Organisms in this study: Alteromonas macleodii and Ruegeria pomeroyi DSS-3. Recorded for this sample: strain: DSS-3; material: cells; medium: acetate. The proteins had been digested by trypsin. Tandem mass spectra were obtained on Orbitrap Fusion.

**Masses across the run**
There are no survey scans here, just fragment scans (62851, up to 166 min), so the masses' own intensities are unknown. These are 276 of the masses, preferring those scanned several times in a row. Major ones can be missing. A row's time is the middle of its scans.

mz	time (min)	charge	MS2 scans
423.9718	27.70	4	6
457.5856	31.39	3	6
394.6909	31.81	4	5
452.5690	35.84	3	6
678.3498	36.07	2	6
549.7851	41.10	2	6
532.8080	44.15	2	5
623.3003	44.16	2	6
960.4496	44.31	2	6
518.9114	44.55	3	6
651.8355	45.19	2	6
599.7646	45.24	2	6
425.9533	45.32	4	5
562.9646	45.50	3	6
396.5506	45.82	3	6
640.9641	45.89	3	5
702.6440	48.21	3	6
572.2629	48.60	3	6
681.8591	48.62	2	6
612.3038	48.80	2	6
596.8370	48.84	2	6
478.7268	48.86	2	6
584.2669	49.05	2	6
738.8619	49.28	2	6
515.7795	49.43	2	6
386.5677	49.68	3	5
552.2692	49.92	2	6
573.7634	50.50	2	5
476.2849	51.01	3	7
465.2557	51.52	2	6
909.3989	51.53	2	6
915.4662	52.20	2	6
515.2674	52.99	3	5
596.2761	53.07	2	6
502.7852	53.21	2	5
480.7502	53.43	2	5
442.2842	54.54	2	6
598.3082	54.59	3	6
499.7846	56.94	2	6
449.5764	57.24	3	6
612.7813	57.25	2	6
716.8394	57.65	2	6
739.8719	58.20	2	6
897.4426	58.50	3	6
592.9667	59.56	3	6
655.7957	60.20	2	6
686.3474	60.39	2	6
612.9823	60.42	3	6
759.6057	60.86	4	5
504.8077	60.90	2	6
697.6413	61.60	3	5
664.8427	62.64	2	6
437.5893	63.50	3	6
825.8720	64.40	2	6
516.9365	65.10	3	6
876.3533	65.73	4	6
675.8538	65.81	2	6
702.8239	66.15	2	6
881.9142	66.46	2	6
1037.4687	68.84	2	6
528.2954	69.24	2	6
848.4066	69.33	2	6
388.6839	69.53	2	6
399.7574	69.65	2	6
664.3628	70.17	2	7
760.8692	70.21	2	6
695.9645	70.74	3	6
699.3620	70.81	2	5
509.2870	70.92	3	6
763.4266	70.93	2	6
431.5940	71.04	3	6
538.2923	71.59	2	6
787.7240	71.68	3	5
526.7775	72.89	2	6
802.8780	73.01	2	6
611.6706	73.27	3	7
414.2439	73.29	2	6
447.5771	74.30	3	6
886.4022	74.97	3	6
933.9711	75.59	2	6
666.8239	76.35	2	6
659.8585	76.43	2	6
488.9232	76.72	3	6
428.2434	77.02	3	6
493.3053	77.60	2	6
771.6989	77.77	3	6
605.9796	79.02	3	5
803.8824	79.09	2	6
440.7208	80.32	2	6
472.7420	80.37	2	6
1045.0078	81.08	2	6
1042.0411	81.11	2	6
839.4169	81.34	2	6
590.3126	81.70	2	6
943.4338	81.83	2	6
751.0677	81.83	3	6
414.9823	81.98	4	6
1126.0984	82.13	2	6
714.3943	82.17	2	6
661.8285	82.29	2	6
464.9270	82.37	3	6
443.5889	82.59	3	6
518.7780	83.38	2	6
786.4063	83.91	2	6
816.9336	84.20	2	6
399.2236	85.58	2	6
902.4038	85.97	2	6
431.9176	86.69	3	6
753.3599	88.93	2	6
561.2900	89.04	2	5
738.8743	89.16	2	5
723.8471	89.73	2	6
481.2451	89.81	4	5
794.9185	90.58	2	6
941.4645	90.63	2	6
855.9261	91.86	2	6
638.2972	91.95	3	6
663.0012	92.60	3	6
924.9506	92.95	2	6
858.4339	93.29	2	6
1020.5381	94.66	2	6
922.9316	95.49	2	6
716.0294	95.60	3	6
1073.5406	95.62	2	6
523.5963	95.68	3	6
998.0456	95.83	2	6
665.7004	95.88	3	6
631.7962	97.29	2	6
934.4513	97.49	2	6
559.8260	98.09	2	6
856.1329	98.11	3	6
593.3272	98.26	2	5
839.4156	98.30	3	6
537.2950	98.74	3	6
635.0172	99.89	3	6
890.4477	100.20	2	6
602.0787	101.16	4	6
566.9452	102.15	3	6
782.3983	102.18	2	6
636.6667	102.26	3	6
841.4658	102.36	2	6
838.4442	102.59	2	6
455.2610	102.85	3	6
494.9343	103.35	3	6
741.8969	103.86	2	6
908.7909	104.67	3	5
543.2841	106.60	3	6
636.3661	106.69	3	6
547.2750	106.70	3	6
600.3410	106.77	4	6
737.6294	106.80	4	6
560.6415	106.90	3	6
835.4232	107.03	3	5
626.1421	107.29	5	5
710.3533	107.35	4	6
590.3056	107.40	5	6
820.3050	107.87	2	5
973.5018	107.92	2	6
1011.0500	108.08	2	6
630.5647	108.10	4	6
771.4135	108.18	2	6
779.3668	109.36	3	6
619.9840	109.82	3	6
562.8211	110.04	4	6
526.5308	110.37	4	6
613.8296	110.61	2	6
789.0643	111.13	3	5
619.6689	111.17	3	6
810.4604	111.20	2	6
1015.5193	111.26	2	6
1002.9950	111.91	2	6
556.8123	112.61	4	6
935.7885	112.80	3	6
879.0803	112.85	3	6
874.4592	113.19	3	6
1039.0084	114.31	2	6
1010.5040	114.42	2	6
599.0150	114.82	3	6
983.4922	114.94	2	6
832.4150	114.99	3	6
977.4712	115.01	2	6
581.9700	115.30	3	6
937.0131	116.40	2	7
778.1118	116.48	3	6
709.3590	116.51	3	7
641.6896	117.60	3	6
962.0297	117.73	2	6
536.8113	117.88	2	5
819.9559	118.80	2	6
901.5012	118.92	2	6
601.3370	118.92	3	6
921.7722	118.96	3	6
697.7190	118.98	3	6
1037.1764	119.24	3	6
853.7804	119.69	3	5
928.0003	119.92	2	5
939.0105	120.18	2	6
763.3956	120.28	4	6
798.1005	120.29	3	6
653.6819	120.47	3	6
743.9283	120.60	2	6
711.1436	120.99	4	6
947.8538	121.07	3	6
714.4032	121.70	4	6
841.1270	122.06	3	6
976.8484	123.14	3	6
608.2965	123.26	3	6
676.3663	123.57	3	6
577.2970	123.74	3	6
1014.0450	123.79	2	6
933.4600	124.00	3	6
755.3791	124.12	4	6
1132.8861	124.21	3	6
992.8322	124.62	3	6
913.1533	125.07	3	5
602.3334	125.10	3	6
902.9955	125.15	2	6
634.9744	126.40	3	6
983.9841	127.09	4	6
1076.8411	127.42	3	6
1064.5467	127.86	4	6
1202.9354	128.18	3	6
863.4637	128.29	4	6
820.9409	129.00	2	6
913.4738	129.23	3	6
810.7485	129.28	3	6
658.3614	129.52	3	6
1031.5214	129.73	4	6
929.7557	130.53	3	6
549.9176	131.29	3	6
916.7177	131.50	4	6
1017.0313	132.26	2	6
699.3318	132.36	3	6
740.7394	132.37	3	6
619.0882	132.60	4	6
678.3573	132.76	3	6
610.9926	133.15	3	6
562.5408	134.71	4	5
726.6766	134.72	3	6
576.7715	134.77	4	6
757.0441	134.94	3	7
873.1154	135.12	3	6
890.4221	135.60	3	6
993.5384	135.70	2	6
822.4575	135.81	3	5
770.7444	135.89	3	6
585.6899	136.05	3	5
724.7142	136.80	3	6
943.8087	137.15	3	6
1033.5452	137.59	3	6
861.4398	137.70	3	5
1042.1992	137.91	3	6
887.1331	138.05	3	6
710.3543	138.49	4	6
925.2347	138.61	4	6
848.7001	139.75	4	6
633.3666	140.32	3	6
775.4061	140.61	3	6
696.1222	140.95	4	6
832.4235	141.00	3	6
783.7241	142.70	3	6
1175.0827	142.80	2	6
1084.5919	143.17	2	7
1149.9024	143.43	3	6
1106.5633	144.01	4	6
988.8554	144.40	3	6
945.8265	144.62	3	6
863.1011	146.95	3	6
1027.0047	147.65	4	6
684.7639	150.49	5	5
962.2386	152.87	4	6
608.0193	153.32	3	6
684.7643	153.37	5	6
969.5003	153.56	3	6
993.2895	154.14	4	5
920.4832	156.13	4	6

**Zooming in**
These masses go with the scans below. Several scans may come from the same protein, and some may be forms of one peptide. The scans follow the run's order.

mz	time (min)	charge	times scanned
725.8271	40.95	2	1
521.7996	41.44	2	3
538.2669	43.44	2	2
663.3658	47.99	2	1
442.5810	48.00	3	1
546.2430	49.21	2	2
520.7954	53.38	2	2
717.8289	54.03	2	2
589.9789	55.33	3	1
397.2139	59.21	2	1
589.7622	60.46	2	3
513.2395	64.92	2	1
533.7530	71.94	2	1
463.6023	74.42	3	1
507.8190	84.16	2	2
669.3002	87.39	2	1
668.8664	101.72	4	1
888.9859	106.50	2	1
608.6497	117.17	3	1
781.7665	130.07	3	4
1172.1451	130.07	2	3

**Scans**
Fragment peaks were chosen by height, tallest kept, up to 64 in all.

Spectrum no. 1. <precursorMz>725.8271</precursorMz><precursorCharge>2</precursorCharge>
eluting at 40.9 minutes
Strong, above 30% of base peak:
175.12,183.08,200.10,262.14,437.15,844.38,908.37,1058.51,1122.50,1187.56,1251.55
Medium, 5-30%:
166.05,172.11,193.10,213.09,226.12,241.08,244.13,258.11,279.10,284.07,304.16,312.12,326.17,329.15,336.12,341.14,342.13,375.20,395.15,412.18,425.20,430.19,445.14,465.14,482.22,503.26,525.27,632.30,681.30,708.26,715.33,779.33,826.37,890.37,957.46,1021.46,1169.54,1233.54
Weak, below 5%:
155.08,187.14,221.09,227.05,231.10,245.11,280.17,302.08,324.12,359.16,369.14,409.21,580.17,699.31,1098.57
Peptide: AQETIEM(ox)EQAER
Certainty: 99%
Not ruled out: none close
From: Signal recognition particle protein (ffh, Q5LNF9)
Annotation: {"y1": 175.12, "y2": 304.16, "y3": 375.20, "y4": 503.26, "y5": 632.30, "y6": 779.33, "y7": 908.37, "y8": 1021.46, "y9": 1122.50, "y10": 1251.55, "b2": 200.10, "b3": 329.15, "b4": 430.19, "y6-CH4SO": 715.33, "y7-CH4SO": 844.38, "y7-H2O": 890.37, "y8-CH4SO": 957.46, "y9-CH4SO": 1058.51, "y10-CH4SO": 1187.56, "y10-H2O": 1233.54, "y11-H2O^2": 681.30, "b2-NH3": 183.08, "b3-NH3": 312.12, "b4-H2O": 412.18, "b5-H2O": 525.27, "a2": 172.11, "int ET-H2O": 213.09, "int ET": 231.10, "int QE": 258.11, "int QET-H2O": 341.14, "int QET": 359.16}

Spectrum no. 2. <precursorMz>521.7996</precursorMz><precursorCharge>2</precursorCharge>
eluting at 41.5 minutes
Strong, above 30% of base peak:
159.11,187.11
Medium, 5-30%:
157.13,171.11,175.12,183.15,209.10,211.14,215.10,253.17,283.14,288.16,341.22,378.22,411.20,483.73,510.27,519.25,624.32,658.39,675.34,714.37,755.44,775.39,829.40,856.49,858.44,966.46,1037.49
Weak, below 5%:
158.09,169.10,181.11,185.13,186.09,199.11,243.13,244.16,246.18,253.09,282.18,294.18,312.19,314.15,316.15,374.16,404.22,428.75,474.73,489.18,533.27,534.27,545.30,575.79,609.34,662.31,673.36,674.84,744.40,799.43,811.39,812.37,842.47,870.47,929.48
Peptide: SVTPGQQVVK
Certainty: 90%
Not ruled out: none close
From: Signal recognition particle protein (ffh, Q5LNF9)
Annotation: {"y2": 246.18, "y6": 658.39, "y7": 755.44, "y7^2": 378.22, "y8": 856.49, "y8^2": 428.75, "b2": 187.11, "b3": 288.16, "b2-H2O": 169.10, "a2": 159.11, "int PGQ": 283.14, "int GQQ": 314.15, "int PGQQ": 411.20, "int PGQQV": 510.27, "int PGQQVV": 609.34}

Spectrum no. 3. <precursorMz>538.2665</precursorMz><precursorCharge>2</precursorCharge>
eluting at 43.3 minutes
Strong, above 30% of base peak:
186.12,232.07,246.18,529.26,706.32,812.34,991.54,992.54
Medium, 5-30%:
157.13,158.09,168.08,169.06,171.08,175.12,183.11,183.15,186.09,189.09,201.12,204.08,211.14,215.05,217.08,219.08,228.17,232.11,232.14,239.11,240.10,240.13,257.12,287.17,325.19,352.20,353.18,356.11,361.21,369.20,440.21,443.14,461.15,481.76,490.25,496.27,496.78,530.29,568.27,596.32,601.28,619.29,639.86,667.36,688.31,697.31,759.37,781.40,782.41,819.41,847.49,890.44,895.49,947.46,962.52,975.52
Peptide: QGALSEEDVK
Certainty: 99%
Not ruled out: none close
From: Signal recognition particle protein (ffh, Q5LNF9)
Annotation: {"y2": 246.18, "y3": 361.21, "y4": 490.25, "y5": 619.29, "y6": 706.32, "y7": 819.41, "y8": 890.44, "y9": 947.46, "b2": 186.09, "b3": 257.12, "y2-H2O": 228.17, "y5-H2O": 601.28, "y6-H2O": 688.31, "b2-H2O": 168.08, "b2-NH3": 169.06, "b3-H2O": 239.11, "b3-NH3": 240.10, "b4-NH3": 353.18, "b5-NH3": 440.21, "b6-H2O": 568.27, "b7-H2O": 697.31, "b8-H2O": 812.34, "a2": 158.09, "precursor-H2O^2": 529.26, "int LS-H2O": 183.11, "int SE-CO": 189.09, "int LS": 201.12, "int SE": 217.08, "int SEED": 461.15}

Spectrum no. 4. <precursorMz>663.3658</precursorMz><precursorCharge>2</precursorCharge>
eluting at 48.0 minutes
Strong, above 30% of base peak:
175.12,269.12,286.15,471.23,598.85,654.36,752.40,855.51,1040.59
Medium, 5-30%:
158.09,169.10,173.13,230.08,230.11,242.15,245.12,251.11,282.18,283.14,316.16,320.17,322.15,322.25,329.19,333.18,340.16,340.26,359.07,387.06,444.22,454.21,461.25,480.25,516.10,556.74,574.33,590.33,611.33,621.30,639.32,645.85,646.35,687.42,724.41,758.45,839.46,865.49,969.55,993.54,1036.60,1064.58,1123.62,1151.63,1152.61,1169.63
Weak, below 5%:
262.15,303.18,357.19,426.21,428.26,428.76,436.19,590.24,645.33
Peptide: ERANPALLQASR
Certainty: 99%
Not ruled out: none close
From: Signal recognition particle protein (ffh, Q5LNF9)
Annotation: {"y1": 175.12, "y2": 262.15, "y3": 333.18, "y4": 461.25, "y5": 574.33, "y6": 687.42, "y7": 758.45, "y8": 855.51, "y8^2": 428.26, "y9": 969.55, "y10": 1040.59, "y11^2": 598.85, "b2": 286.15, "b3": 357.19, "b4": 471.23, "b6": 639.32, "b6^2": 320.17, "b7": 752.40, "b8": 865.49, "b9": 993.54, "b10": 1064.58, "b11": 1151.63, "y1-NH3": 158.09, "y2-NH3": 245.12, "y3-NH3": 316.16, "y4-NH3": 444.22, "y11-NH3^2": 590.33, "b2-NH3": 269.12, "b3-NH3": 340.16, "b4-NH3": 454.21, "b6-H2O": 621.30, "a3": 329.19, "a6": 611.33, "a7": 724.41, "a11": 1123.62, "precursor-H2O^2": 654.36, "int PA": 169.10, "int LQ": 242.15, "int PAL": 282.18, "int ANP": 283.14, "y8^2 isotope": 428.76}

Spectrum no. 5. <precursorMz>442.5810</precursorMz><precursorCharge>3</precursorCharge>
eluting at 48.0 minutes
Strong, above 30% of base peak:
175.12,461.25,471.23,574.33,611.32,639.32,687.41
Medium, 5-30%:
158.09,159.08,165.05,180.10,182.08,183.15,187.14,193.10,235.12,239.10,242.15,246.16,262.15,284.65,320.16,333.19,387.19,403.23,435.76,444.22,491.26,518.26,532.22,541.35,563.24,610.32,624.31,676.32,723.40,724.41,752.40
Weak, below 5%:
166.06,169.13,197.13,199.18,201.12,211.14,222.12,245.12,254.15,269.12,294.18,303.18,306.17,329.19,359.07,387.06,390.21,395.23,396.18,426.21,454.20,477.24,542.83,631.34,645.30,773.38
The same neutral mass as scan 4, in a different charge state and at about the same time. Recurring here: that scan's b6^2, b7, y1, y2, y3, y4, y5 and y6.
Peptide: ERANPALLQASR
Certainty: 99%
Not ruled out: none close
From: Signal recognition particle protein (ffh, Q5LNF9)
Annotation: {"y1": 175.12, "y2": 262.15, "y3": 333.19, "y4": 461.25, "y5": 574.33, "y6": 687.41, "b4": 471.23, "b5^2": 284.65, "b6": 639.32, "b6^2": 320.16, "b7": 752.40, "y1-NH3": 158.09, "y2-NH3": 245.12, "y4-NH3": 444.22, "y4-H2O^2": 222.12, "b2-NH3": 269.12, "b4-NH3": 454.20, "a3": 329.19, "a6": 611.32, "a7": 724.41, "int AS": 159.08, "int LQ": 242.15}

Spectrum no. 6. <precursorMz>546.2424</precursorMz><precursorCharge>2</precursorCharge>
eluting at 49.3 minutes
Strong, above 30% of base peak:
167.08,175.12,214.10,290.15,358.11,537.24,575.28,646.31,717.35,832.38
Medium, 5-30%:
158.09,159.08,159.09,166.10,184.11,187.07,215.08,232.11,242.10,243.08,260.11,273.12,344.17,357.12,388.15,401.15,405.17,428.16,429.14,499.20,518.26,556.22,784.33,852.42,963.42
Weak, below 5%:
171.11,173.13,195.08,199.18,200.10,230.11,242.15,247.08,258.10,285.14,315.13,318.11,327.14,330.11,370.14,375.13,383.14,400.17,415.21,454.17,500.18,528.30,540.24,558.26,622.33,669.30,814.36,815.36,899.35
Peptide: QMDAAGLDDR
Certainty: 99%
Not ruled out: none close
From: Signal recognition particle protein (ffh, Q5LNF9)
Annotation: {"y1": 175.12, "y2": 290.15, "y3": 405.17, "y4": 518.26, "y5": 575.28, "y6": 646.31, "y7": 717.35, "y8": 832.38, "y9": 963.42, "b2": 260.11, "b3": 375.13, "y1-NH3": 158.09, "y2-NH3": 273.12, "y3-NH3": 388.15, "y8-H2O": 814.36, "y8-NH3": 815.36, "b2-H2O": 242.10, "b2-NH3": 243.08, "b3-H2O": 357.12, "b3-NH3": 358.11, "b4-H2O": 428.16, "b4-NH3": 429.14, "b5-H2O": 499.20, "b5-NH3": 500.18, "b6-H2O": 556.22, "b7-H2O": 669.30, "b8-H2O": 784.33, "b9-H2O": 899.35, "a2": 232.11, "precursor-H2O^2": 537.24, "int DA-CO": 159.08, "int GL": 171.11, "int DA": 187.07, "int AAG": 200.10, "int AGL": 242.15, "int MD": 247.08, "int DAAG": 315.13, "int MDA": 318.11}

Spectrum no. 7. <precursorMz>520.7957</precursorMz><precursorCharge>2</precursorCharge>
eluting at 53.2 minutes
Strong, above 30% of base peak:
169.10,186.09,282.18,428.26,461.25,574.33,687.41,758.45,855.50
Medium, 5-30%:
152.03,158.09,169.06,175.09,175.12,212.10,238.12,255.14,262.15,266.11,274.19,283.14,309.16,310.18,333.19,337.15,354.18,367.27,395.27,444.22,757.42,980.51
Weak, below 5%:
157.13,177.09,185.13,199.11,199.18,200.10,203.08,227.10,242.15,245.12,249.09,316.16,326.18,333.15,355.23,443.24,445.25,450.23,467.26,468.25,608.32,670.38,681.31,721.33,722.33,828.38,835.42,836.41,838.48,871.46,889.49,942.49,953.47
Compared with scan 4, the neutral mass is about 285.14 Da lighter. The peaks in common include scan 4's y2, y3, y4, y5, y6, y7, y8 and y8^2. Moved by the same mass: that scan's b4 to 186.09 (b2 here), b6 to 354.18 (b4 here), b7 to 467.26 (b5 here).
Peptide: ANPALLQASR
Certainty: 99%
Not ruled out: none close
From: Signal recognition particle protein (ffh, Q5LNF9)
Annotation: {"y1": 175.12, "y2": 262.15, "y3": 333.19, "y4": 461.25, "y5": 574.33, "y6": 687.41, "y7": 758.45, "y8": 855.50, "y8^2": 428.26, "b2": 186.09, "b3": 283.14, "b4": 354.18, "b5": 467.26, "y2-NH3": 245.12, "y3-NH3": 316.16, "y4-H2O": 443.24, "y4-NH3": 444.22, "y6-NH3": 670.38, "y8-NH3": 838.48, "b2-NH3": 169.06, "b3-NH3": 266.11, "b4-NH3": 337.15, "b5-NH3": 450.23, "a2": 158.09, "a3": 255.14, "a4": 326.18, "int AL-CO": 157.13, "int PA": 169.10, "int AL": 185.13, "int QA": 200.10, "int NP": 212.10, "int LQ": 242.15, "int PAL": 282.18, "int LLQ": 355.23, "int PALL": 395.27}

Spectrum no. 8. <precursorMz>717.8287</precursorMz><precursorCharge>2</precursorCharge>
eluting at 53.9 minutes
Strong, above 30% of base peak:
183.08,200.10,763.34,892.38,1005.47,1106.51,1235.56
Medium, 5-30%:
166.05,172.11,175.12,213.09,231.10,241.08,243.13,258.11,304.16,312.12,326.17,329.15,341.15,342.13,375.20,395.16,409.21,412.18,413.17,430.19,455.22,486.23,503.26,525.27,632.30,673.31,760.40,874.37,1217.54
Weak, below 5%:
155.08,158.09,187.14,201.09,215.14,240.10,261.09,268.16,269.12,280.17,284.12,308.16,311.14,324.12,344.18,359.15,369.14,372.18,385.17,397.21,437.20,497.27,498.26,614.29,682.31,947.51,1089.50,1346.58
Against scan 1, this peptide measures about 16.00 Da lighter. Recurring here: scan 1's b2, b3, b4, y1, y2, y3, y4 and y5. Moved by the same mass: scan 1's y6 to 763.34, y7 to 892.38, y8 to 1005.47, y9 to 1106.51, y10 to 1235.56.
Peptide: AQETIEMEQAER
Certainty: 99%
Not ruled out: none close
From: Signal recognition particle protein (ffh, Q5LNF9)
Annotation: {"y1": 175.12, "y2": 304.16, "y3": 375.20, "y4": 503.26, "y5": 632.30, "y6": 763.34, "y7": 892.38, "y8": 1005.47, "y9": 1106.51, "y10": 1235.56, "y11^2": 682.31, "b2": 200.10, "b3": 329.15, "b4": 430.19, "y1-NH3": 158.09, "y4-NH3": 486.23, "y5-H2O": 614.29, "y7-H2O": 874.37, "y9-NH3": 1089.50, "y10-H2O": 1217.54, "y11-NH3": 1346.58, "y11-H2O^2": 673.31, "b2-NH3": 183.08, "b3-H2O": 311.14, "b3-NH3": 312.12, "b4-H2O": 412.18, "b4-NH3": 413.17, "b5-H2O": 525.27, "a2": 172.11, "int TI-CO": 187.14, "int AE": 201.09, "int ET-H2O": 213.09, "int TI": 215.14, "int ET": 231.10, "int QE-H2O": 240.10, "int IE": 243.13, "int QE": 258.11, "int EM": 261.09, "int ETI-H2O": 326.17, "int QET-H2O": 341.15, "int ETI": 344.18, "int QET": 359.15}

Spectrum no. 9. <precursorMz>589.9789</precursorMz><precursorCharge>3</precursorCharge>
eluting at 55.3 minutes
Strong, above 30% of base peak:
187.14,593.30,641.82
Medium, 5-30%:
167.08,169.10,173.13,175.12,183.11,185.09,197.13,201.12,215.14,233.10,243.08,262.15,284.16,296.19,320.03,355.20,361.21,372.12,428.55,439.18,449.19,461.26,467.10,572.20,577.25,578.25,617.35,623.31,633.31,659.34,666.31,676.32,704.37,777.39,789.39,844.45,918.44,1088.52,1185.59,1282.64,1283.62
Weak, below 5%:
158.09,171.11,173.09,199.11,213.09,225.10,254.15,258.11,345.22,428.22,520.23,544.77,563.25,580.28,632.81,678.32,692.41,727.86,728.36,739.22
Peptide: ITVTAPPEDGKANEAVR
Certainty: 99%
Not ruled out: none close
From: UPF0235 protein SPO0937 (SPO0937, Q5LUW5)
Annotation: {"y1": 175.12, "y3": 345.22, "y6": 659.34, "y8": 844.45, "y10": 1088.52, "y10^2": 544.77, "y11": 1185.59, "y11^2": 593.30, "y12": 1282.64, "y12^2": 641.82, "y14^2": 727.86, "y15^2": 777.39, "b2": 215.14, "y1-NH3": 158.09, "y12-H2O^2": 632.81, "y12-NH3^2": 633.31, "b2-H2O": 197.13, "b3-H2O": 296.19, "a2": 187.14, "int AP": 169.10, "int AV": 171.11, "int TA": 173.09, "int TV-CO": 173.13, "int TV-H2O": 183.11, "int TV": 201.12, "int PPED": 439.18, "y14^2 isotope": 728.36}

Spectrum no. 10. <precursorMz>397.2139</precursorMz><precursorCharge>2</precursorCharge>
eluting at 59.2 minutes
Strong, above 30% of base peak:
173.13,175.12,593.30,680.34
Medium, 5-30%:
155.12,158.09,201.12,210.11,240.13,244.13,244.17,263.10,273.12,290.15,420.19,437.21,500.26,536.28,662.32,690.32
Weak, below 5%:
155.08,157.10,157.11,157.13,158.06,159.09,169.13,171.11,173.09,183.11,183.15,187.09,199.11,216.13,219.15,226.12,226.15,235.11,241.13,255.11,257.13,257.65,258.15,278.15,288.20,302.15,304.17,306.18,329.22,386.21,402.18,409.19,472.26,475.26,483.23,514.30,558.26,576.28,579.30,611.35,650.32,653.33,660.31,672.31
Peptide: LSGVFDR
Certainty: 99%
Not ruled out: none close
From: Signal recognition particle protein (ffh, Q5LNF9)
Annotation: {"y1": 175.12, "y2": 290.15, "y3": 437.21, "y4": 536.28, "y5": 593.30, "y6": 680.34, "b2": 201.12, "b3": 258.15, "y1-H2O": 157.11, "y1-NH3": 158.09, "y2-NH3": 273.12, "y3-NH3": 420.19, "y5-NH3": 576.28, "y6-H2O": 662.32, "b2-H2O": 183.11, "b3-H2O": 240.13, "a2": 173.13, "int GV": 157.10, "int SGV-H2O": 226.12, "int FD-CO": 235.11, "int SGV": 244.13, "int FD": 263.10, "int GVF": 304.17}
Likely co-fragmented peptide: TRQNLGLMMK [z=3] - y2 278.15, b3 386.21, y3 409.19, b4 500.26, y5 579.30

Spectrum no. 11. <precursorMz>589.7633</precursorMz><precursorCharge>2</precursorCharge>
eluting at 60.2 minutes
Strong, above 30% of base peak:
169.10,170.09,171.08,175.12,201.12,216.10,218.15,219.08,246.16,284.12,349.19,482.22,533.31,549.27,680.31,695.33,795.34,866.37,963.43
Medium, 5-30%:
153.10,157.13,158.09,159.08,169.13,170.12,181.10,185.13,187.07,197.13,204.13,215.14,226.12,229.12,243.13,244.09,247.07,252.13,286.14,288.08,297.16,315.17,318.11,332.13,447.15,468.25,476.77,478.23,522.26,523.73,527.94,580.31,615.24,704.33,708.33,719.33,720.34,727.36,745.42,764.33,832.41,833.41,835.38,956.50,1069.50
Peptide: GGTPADMAEMAK
Certainty: 99%
Not ruled out: none close
From: Signal recognition particle protein (ffh, Q5LNF9)
Annotation: {"y2": 218.15, "y3": 349.19, "y4": 478.23, "y5": 549.27, "y6": 680.31, "y7": 795.34, "y8": 866.37, "y9": 963.43, "y9^2": 482.22, "b3": 216.10, "y2-NH3": 201.12, "y10-H2O^2": 523.73, "int PAD": 284.12, "int ADM": 318.11, "int MAE": 332.13, "int DMAE": 447.15, "int PADMAE": 615.24}

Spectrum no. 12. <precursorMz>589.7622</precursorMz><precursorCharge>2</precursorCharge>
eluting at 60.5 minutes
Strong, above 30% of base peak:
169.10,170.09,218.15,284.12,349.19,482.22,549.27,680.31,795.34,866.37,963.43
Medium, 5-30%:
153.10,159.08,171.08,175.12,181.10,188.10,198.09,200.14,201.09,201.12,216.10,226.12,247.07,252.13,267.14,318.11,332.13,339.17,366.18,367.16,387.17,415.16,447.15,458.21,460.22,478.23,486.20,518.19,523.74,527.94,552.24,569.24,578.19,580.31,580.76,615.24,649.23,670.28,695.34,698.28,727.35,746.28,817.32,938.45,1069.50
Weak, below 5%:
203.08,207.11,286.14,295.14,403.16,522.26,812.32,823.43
Same precursor as scan 11 and at about the same time. The peaks in common include scan 11's y3, y4, y5, y6, y7, y8, y9 and y9^2.
Peptide: GGTPADMAEMAK
Certainty: 99%
Not ruled out: none close
From: Signal recognition particle protein (ffh, Q5LNF9)
Annotation: {"y2": 218.15, "y3": 349.19, "y4": 478.23, "y5": 549.27, "y6": 680.31, "y7": 795.34, "y8": 866.37, "y9": 963.43, "y9^2": 482.22, "b3": 216.10, "y2-H2O": 200.14, "y2-NH3": 201.12, "y4-H2O": 460.22, "y10-H2O^2": 523.74, "y11-H2O^2": 552.24, "b3-H2O": 198.09, "b4-H2O": 295.14, "b5-H2O": 366.18, "b9-H2O": 812.32, "a3": 188.10, "precursor-H2O^2": 580.76, "int GT": 159.08, "int PA": 169.10, "int AE": 201.09, "int MA": 203.08, "int DM": 247.07, "int PAD": 284.12, "int ADM": 318.11, "int MAE": 332.13, "int AEMA": 403.16, "int PADM": 415.16, "int DMAE": 447.15, "int PADMA": 486.20, "int PADMAE": 615.24}

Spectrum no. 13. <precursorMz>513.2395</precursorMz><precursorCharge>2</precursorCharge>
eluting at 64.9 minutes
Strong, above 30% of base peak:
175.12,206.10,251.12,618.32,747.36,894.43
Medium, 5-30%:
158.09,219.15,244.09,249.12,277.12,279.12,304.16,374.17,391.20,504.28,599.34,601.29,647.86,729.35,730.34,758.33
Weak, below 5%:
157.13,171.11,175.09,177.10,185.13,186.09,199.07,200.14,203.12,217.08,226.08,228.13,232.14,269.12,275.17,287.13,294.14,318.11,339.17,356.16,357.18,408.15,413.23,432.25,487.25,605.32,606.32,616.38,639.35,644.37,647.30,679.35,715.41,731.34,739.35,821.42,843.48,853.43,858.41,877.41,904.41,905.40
Peptide: MFENLSER
Certainty: 99%
Not ruled out: none close
From: Signal recognition particle protein (ffh, Q5LNF9)
Annotation: {"y1": 175.12, "y2": 304.16, "y3": 391.20, "y4": 504.28, "y5": 618.32, "y6": 747.36, "y7": 894.43, "b2": 279.12, "y1-NH3": 158.09, "y2-NH3": 287.13, "y3-NH3": 374.17, "y4-NH3": 487.25, "y5-NH3": 601.29, "y6-H2O": 729.35, "y7-NH3": 877.41, "a2": 251.12, "int SE-H2O": 199.07, "int NL-CO": 200.14, "int SE": 217.08, "int EN-H2O": 226.08, "int NL": 228.13, "int EN": 244.09, "int FE-CO": 249.12, "int FE": 277.12, "int ENL-H2O": 339.17, "int ENL": 357.18}

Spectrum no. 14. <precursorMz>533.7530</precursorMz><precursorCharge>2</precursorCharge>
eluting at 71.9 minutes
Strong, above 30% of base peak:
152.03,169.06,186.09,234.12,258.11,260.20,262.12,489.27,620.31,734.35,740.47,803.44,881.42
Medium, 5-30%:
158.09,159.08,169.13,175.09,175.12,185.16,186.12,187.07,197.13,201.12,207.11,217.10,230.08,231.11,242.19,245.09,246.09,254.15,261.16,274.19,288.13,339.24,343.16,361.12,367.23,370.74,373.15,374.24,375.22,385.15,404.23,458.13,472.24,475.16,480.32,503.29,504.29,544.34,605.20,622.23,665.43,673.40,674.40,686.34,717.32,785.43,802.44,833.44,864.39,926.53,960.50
Peptide: GQFNMNDLK
Certainty: 99%
Not ruled out: none close
From: Signal recognition particle protein (ffh, Q5LNF9)
Annotation: {"y2": 260.20, "y3": 375.22, "y4": 489.27, "y5": 620.31, "y6": 734.35, "y7": 881.42, "b2": 186.09, "y2-H2O": 242.19, "y4-NH3": 472.24, "y6-NH3": 717.32, "y7-NH3": 864.39, "b2-NH3": 169.06, "a2": 158.09, "int NDL": 343.16, "int MND": 361.12, "int NMND": 475.16}
Likely co-fragmented peptide: NFEGLVTQR [z=2] - y1 175.12, b2 262.12, y3 404.23, y4 503.29, y6 673.40, y7 802.44

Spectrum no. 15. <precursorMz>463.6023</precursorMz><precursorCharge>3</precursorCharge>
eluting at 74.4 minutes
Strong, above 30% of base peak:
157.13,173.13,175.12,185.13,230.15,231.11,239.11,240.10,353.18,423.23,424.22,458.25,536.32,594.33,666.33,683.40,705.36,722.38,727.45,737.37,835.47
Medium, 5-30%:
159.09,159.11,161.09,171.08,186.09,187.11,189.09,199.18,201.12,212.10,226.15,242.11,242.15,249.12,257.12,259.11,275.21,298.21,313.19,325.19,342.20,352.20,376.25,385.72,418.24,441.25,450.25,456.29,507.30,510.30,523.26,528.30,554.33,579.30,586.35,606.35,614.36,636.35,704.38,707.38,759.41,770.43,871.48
Peptide: QQIALIQSMTKK
Certainty: 99%
Not ruled out: none close
From: Signal recognition particle protein (ffh, Q5LNF9)
Annotation: {"y2": 275.21, "y3": 376.25, "y4": 507.30, "y5": 594.33, "y6": 722.38, "y7": 835.47, "y7^2": 418.24, "y9^2": 510.30, "b2": 257.12, "b4": 441.25, "b5": 554.33, "y6-H2O": 704.38, "y6-NH3": 705.36, "b2-H2O": 239.11, "b2-NH3": 240.10, "b3-H2O": 352.20, "b3-NH3": 353.18, "b4-H2O": 423.23, "b4-NH3": 424.22, "b5-H2O": 536.32, "int IAL": 298.21, "int QIA": 313.19}
Likely co-fragmented peptide: EFGATHGVLATSPKPWR [z=4] - y1 175.12, y3 458.25, y4 586.35, y5 683.40, y6 770.43, y7 871.48

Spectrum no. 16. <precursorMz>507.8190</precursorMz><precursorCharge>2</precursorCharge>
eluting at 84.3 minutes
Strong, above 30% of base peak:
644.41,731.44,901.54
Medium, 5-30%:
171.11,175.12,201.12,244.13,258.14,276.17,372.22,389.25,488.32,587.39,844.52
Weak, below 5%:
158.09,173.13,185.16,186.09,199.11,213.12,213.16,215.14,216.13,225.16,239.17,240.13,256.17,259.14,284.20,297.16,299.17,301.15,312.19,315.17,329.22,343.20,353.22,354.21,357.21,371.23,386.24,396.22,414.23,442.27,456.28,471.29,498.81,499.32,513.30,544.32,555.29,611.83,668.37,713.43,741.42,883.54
Peptide: IGISGVVLTR
Certainty: 99%
Not ruled out: none close
From: Signal recognition particle protein (ffh, Q5LNF9)
Annotation: {"y1": 175.12, "y2": 276.17, "y3": 389.25, "y4": 488.32, "y5": 587.39, "y6": 644.41, "y7": 731.44, "y8": 844.52, "y9": 901.54, "b2": 171.11, "b3": 284.20, "b4": 371.23, "y1-NH3": 158.09, "y2-NH3": 259.14, "y3-NH3": 372.22, "y4-NH3": 471.29, "y7-H2O": 713.43, "y9-H2O": 883.54, "y9-H2O^2": 442.27, "b4-H2O": 353.22, "precursor-H2O^2": 498.81, "int IS-CO": 173.13, "int VL-CO": 185.16, "int IS": 201.12, "int VL": 213.16, "int LT": 215.14, "int GIS-H2O": 240.13, "int SGV": 244.13, "int GVV": 256.17, "int GIS": 258.14, "int GISG": 315.17, "int SGVV": 343.20, "int ISGV": 357.21}

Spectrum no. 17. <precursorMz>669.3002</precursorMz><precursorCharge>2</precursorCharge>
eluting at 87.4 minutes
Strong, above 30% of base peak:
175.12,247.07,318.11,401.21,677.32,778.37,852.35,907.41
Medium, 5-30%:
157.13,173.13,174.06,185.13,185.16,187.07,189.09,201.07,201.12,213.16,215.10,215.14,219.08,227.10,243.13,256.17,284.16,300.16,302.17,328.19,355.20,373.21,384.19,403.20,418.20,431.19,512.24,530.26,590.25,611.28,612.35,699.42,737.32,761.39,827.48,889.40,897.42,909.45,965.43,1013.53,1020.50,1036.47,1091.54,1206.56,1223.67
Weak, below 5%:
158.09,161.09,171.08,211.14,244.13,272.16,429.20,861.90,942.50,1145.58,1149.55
Peptide: MDALETFEPER
Certainty: 90%
Not ruled out: none close
From: Signal recognition particle protein (ffh, Q5LNF9)
Annotation: {"y1": 175.12, "y3": 401.21, "y4": 530.26, "y5": 677.32, "y6": 778.37, "y7": 907.41, "y8": 1020.50, "y9": 1091.54, "y10": 1206.56, "b2": 247.07, "b3": 318.11, "b4": 431.19, "y1-NH3": 158.09, "y3-NH3": 384.19, "y4-H2O": 512.24, "y7-H2O": 889.40, "a2": 219.08, "a4": 403.20, "int AL-CO": 157.13, "int AL": 185.13, "int DA": 187.07, "int LE-CO": 215.14, "int EP": 227.10, "int LE": 243.13, "int DAL": 300.16, "int DALE": 429.20}
Likely co-fragmented peptide: AALLAESEPLADGAPEIGKR [z=3] - b3 256.17, y6 699.42, y8 827.48, y9 942.50, y10 1013.53, y12 1223.67

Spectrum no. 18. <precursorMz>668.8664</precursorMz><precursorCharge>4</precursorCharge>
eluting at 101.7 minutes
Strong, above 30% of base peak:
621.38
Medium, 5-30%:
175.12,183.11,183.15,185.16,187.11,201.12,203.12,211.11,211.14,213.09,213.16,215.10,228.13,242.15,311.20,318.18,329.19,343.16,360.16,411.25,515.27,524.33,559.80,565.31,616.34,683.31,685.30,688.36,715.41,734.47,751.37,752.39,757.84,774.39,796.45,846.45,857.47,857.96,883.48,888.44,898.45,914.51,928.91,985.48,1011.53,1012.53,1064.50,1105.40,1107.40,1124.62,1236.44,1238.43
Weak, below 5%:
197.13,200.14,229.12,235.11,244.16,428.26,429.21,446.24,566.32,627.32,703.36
Peptide: GAEDPGKLKIDNPPAPILMVGLQGGGK
Certainty: 90%
Not ruled out: none close
From: Signal recognition particle protein (ffh, Q5LNF9)
Annotation: {"y4": 318.18, "y5": 446.24, "y7": 616.34, "y8": 715.41, "y9": 846.45, "b11": 1124.62, "b15^2": 752.39, "b17^2": 857.47, "y2-NH3": 187.11, "y5-NH3": 429.21, "b8-NH3": 751.37}

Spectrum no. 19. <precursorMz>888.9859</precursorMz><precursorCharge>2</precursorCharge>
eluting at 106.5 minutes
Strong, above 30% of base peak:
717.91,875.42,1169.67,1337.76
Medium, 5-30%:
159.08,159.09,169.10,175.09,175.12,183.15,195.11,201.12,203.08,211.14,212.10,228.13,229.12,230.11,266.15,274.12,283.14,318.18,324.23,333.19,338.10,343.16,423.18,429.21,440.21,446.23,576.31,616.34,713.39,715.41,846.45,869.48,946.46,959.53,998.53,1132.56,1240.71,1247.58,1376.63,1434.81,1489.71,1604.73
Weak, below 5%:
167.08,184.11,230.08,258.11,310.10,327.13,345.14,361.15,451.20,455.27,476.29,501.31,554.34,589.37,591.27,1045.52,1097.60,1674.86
Compared with scan 18, this peptide measures about 895.48 Da lighter. The peaks in common include that scan's y4, y5, y7, y8 and y9.
Peptide: IDNPPAPILMVGLQGGGK
Certainty: 99%
Not ruled out: none close
From: Signal recognition particle protein (ffh, Q5LNF9)
Annotation: {"y4": 318.18, "y5": 446.23, "y7": 616.34, "y8": 715.41, "y9": 846.45, "y10": 959.53, "y12": 1169.67, "y13": 1240.71, "y14": 1337.76, "y15": 1434.81, "y15^2": 717.91, "b2": 229.12, "b3": 343.16, "b4": 440.21, "y5-NH3": 429.21, "b4-NH3": 423.18, "b6-NH3": 591.27, "a2": 201.12, "int PA": 169.10, "int PI-CO": 183.15, "int NP-CO": 184.11, "int PP": 195.11, "int PI": 211.14, "int NP": 212.10, "int DN": 230.08, "int PPA": 266.15, "int PIL": 324.23, "int DNP": 327.13, "int PILM": 455.27, "int PPAPI": 476.29, "int PILMV": 554.34, "int PPAPIL": 589.37}
Likely co-fragmented peptide: MAASAADVINLDLEDSVAPSDKDSAR [z=3] - y1 175.12, b2 203.08, b3 274.12, y3 333.19, b4 361.15, y5 576.31, y8 875.42, y9 946.46, y10 1045.52, y11 1132.56, y12 1247.58, y13 1376.63, y14 1489.71, y15 1604.73

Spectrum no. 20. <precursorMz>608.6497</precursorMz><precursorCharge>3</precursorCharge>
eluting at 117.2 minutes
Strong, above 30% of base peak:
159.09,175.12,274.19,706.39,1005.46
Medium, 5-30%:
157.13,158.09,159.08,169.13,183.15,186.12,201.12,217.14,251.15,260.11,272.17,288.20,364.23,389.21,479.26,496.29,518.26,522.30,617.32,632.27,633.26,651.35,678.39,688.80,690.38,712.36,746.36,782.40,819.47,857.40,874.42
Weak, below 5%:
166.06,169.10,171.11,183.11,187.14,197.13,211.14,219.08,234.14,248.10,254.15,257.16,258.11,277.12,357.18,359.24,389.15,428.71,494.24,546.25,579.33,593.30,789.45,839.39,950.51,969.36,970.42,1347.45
Peptide: LHIDQVLMQEVEDVR
Certainty: 99%
Not ruled out: none close
From: Signal recognition particle protein (ffh, Q5LNF9)
Annotation: {"y1": 175.12, "y2": 274.19, "y3": 389.21, "y4": 518.26, "y5": 617.32, "y6": 746.36, "y7": 874.42, "y8": 1005.46, "b2": 251.15, "b3": 364.23, "b4": 479.26, "b6": 706.39, "b7": 819.47, "b8": 950.51, "y1-NH3": 158.09, "y2-NH3": 257.16, "y7-NH3": 857.40, "y7-H2O^2": 428.71, "y8-H2O^2": 494.24, "a6": 678.39, "int QE": 258.11, "int MQ": 260.11, "int IDQ": 357.18, "int MQE": 389.15}

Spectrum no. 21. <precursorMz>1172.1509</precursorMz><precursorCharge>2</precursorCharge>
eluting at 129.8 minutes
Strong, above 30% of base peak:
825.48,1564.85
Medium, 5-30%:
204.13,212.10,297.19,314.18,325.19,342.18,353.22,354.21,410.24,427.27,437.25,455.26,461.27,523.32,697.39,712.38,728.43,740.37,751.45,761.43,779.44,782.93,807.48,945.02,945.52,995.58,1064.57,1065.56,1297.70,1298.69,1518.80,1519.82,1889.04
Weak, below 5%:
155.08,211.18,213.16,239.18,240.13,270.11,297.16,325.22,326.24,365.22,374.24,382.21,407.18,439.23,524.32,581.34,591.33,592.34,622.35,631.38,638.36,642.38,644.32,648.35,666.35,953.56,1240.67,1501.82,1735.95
Peptide: GLGGGLPGGLPGLGGGMGLPPGLSGLGK
Certainty: 90%
Not ruled out: none close
From: Signal recognition particle protein (ffh, Q5LNF9)
Annotation: {"y2": 204.13, "y4": 374.24, "y5": 461.27, "y7": 631.38, "y8": 728.43, "y9": 825.48, "y11": 995.58, "y14": 1240.67, "y15": 1297.70, "y18": 1564.85, "y18^2": 782.93, "y22": 1889.04, "y22^2": 945.02, "b5": 342.18, "b6": 455.26, "b9": 666.35, "b10": 779.44, "b19": 1518.80, "y9-H2O": 807.48, "y16-NH3^2": 697.39, "b6-H2O": 437.25, "b8-H2O": 591.33, "b9-H2O": 648.35, "b10-H2O": 761.43, "a5": 314.18, "a6": 427.27, "a9": 638.36, "a10": 751.45, "int PG": 155.08, "int PGG": 212.10, "int GGLP": 325.19, "int GLPP": 365.22, "int PGLGG": 382.21, "int PGLGGG": 439.23, "y22^2 isotope": 945.52}

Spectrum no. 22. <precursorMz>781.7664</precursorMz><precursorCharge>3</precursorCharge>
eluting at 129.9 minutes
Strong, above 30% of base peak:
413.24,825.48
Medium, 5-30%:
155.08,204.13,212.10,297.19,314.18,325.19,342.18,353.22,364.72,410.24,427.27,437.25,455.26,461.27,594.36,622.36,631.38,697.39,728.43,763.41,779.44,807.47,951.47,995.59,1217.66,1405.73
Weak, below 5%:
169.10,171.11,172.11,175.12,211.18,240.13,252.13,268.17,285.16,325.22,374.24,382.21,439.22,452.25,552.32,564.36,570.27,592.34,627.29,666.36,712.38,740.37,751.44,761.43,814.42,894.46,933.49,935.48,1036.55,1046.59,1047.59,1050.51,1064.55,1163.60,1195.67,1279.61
The same neutral mass as scan 21, in a different charge state and at about the same time. Recurring here: scan 21's b10, y2, y4, y5, y7, y8, y9 and y11.
Peptide: GLGGGLPGGLPGLGGGMGLPPGLSGLGK
Certainty: 99%
Not ruled out: none close
From: Signal recognition particle protein (ffh, Q5LNF9)
Annotation: {"y2": 204.13, "y4": 374.24, "y5": 461.27, "y7": 631.38, "y8": 728.43, "y8^2": 364.72, "y9": 825.48, "y9^2": 413.24, "y11": 995.59, "b2": 171.11, "b4": 285.16, "b5": 342.18, "b6": 455.26, "b7": 552.32, "b9": 666.36, "b10": 779.44, "b13": 1046.59, "b16": 1217.66, "b18": 1405.73, "y9-H2O": 807.47, "b6-H2O": 437.25, "b10-H2O": 761.43, "a5": 314.18, "a6": 427.27, "a10": 751.44, "int PG": 155.08, "int PGG": 212.10, "int PPG": 252.13, "int GLP": 268.17, "int GGLP": 325.19, "int PGLGG": 382.21, "int PPGLS": 452.25, "b13 isotope": 1047.59}

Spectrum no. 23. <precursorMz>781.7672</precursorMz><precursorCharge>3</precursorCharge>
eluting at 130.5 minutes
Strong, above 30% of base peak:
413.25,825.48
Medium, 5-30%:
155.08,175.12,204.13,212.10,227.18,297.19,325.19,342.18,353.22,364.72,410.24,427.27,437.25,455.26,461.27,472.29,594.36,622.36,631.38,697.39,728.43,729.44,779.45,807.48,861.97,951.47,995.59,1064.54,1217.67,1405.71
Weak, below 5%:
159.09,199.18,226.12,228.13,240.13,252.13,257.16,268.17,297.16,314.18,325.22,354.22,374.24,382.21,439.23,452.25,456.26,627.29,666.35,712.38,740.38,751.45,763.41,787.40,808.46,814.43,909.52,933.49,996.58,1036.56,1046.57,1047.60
The same precursor as scan 22. Shared peaks include that scan's y4, y5, y7, y8, y8^2, y9, y9^2 and y11.
Peptide: GLGGGLPGGLPGLGGGMGLPPGLSGLGK
Certainty: 99%
Not ruled out: none close
From: Signal recognition particle protein (ffh, Q5LNF9)
Annotation: {"y2": 204.13, "y4": 374.24, "y5": 461.27, "y7": 631.38, "y8": 728.43, "y8^2": 364.72, "y9": 825.48, "y9^2": 413.25, "y11": 995.59, "b3": 228.13, "b5": 342.18, "b6": 455.26, "b9": 666.35, "b10": 779.45, "b16": 1217.67, "y9-H2O": 807.48, "y9-NH3": 808.46, "y16-NH3^2": 697.39, "b6-H2O": 437.25, "a5": 314.18, "a6": 427.27, "a10": 751.45, "int PG": 155.08, "int PGG": 212.10, "int PPG": 252.13, "int GLP": 268.17, "int GGLP": 325.19, "int PGLGG": 382.21, "int PGLGGG": 439.23, "int PPGLS": 452.25}

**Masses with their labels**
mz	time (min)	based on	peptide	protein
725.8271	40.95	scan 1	AQETIEM(ox)EQAER	ffh
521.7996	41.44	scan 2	SVTPGQQVVK	ffh
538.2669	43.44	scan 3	QGALSEEDVK	ffh
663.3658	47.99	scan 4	ERANPALLQASR	ffh
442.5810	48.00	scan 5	ERANPALLQASR	ffh
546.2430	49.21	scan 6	QMDAAGLDDR	ffh
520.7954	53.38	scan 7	ANPALLQASR	ffh
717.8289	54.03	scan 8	AQETIEMEQAER	ffh
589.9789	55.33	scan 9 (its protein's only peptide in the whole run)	ITVTAPPEDGKANEAVR	UPF0235 protein SPO0937 (Q5LUW5) (rests on one peptide)
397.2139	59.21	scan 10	LSGVFDR	ffh
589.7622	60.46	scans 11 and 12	GGTPADMAEMAK	ffh
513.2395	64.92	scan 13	MFENLSER	ffh
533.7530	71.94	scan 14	GQFNMNDLK	ffh
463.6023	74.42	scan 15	QQIALIQSMTKK	ffh
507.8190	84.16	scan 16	IGISGVVLTR	ffh
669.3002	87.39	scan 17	MDALETFEPER	ffh
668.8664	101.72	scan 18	GAEDPGKLKIDNPPAPILMVGLQGGGK	ffh
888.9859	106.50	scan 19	IDNPPAPILMVGLQGGGK	ffh
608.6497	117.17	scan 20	LHIDQVLMQEVEDVR	ffh
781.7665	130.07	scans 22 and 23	GLGGGLPGGLPGLGGGMGLPPGLSGLGK	ffh
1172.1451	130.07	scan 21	GLGGGLPGGLPGLGGGMGLPPGLSGLGK	ffh

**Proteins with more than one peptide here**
- Scans 1, 2, 3, 4, 5, 6, 7, 8, 10, 11, 12, 13, 14, 15, 16, 17, 18, 19, 20, 21, 22 and 23: 17 peptides of Signal recognition particle protein (ffh, Q5LNF9). These scans cover residues 1-15, 19-28, 67-76, 88-114, 196-210, 241-250, 280-290, 308-319, 327-335, 363-372, 376-399, 451-462 and 481-508 of its 510 residues.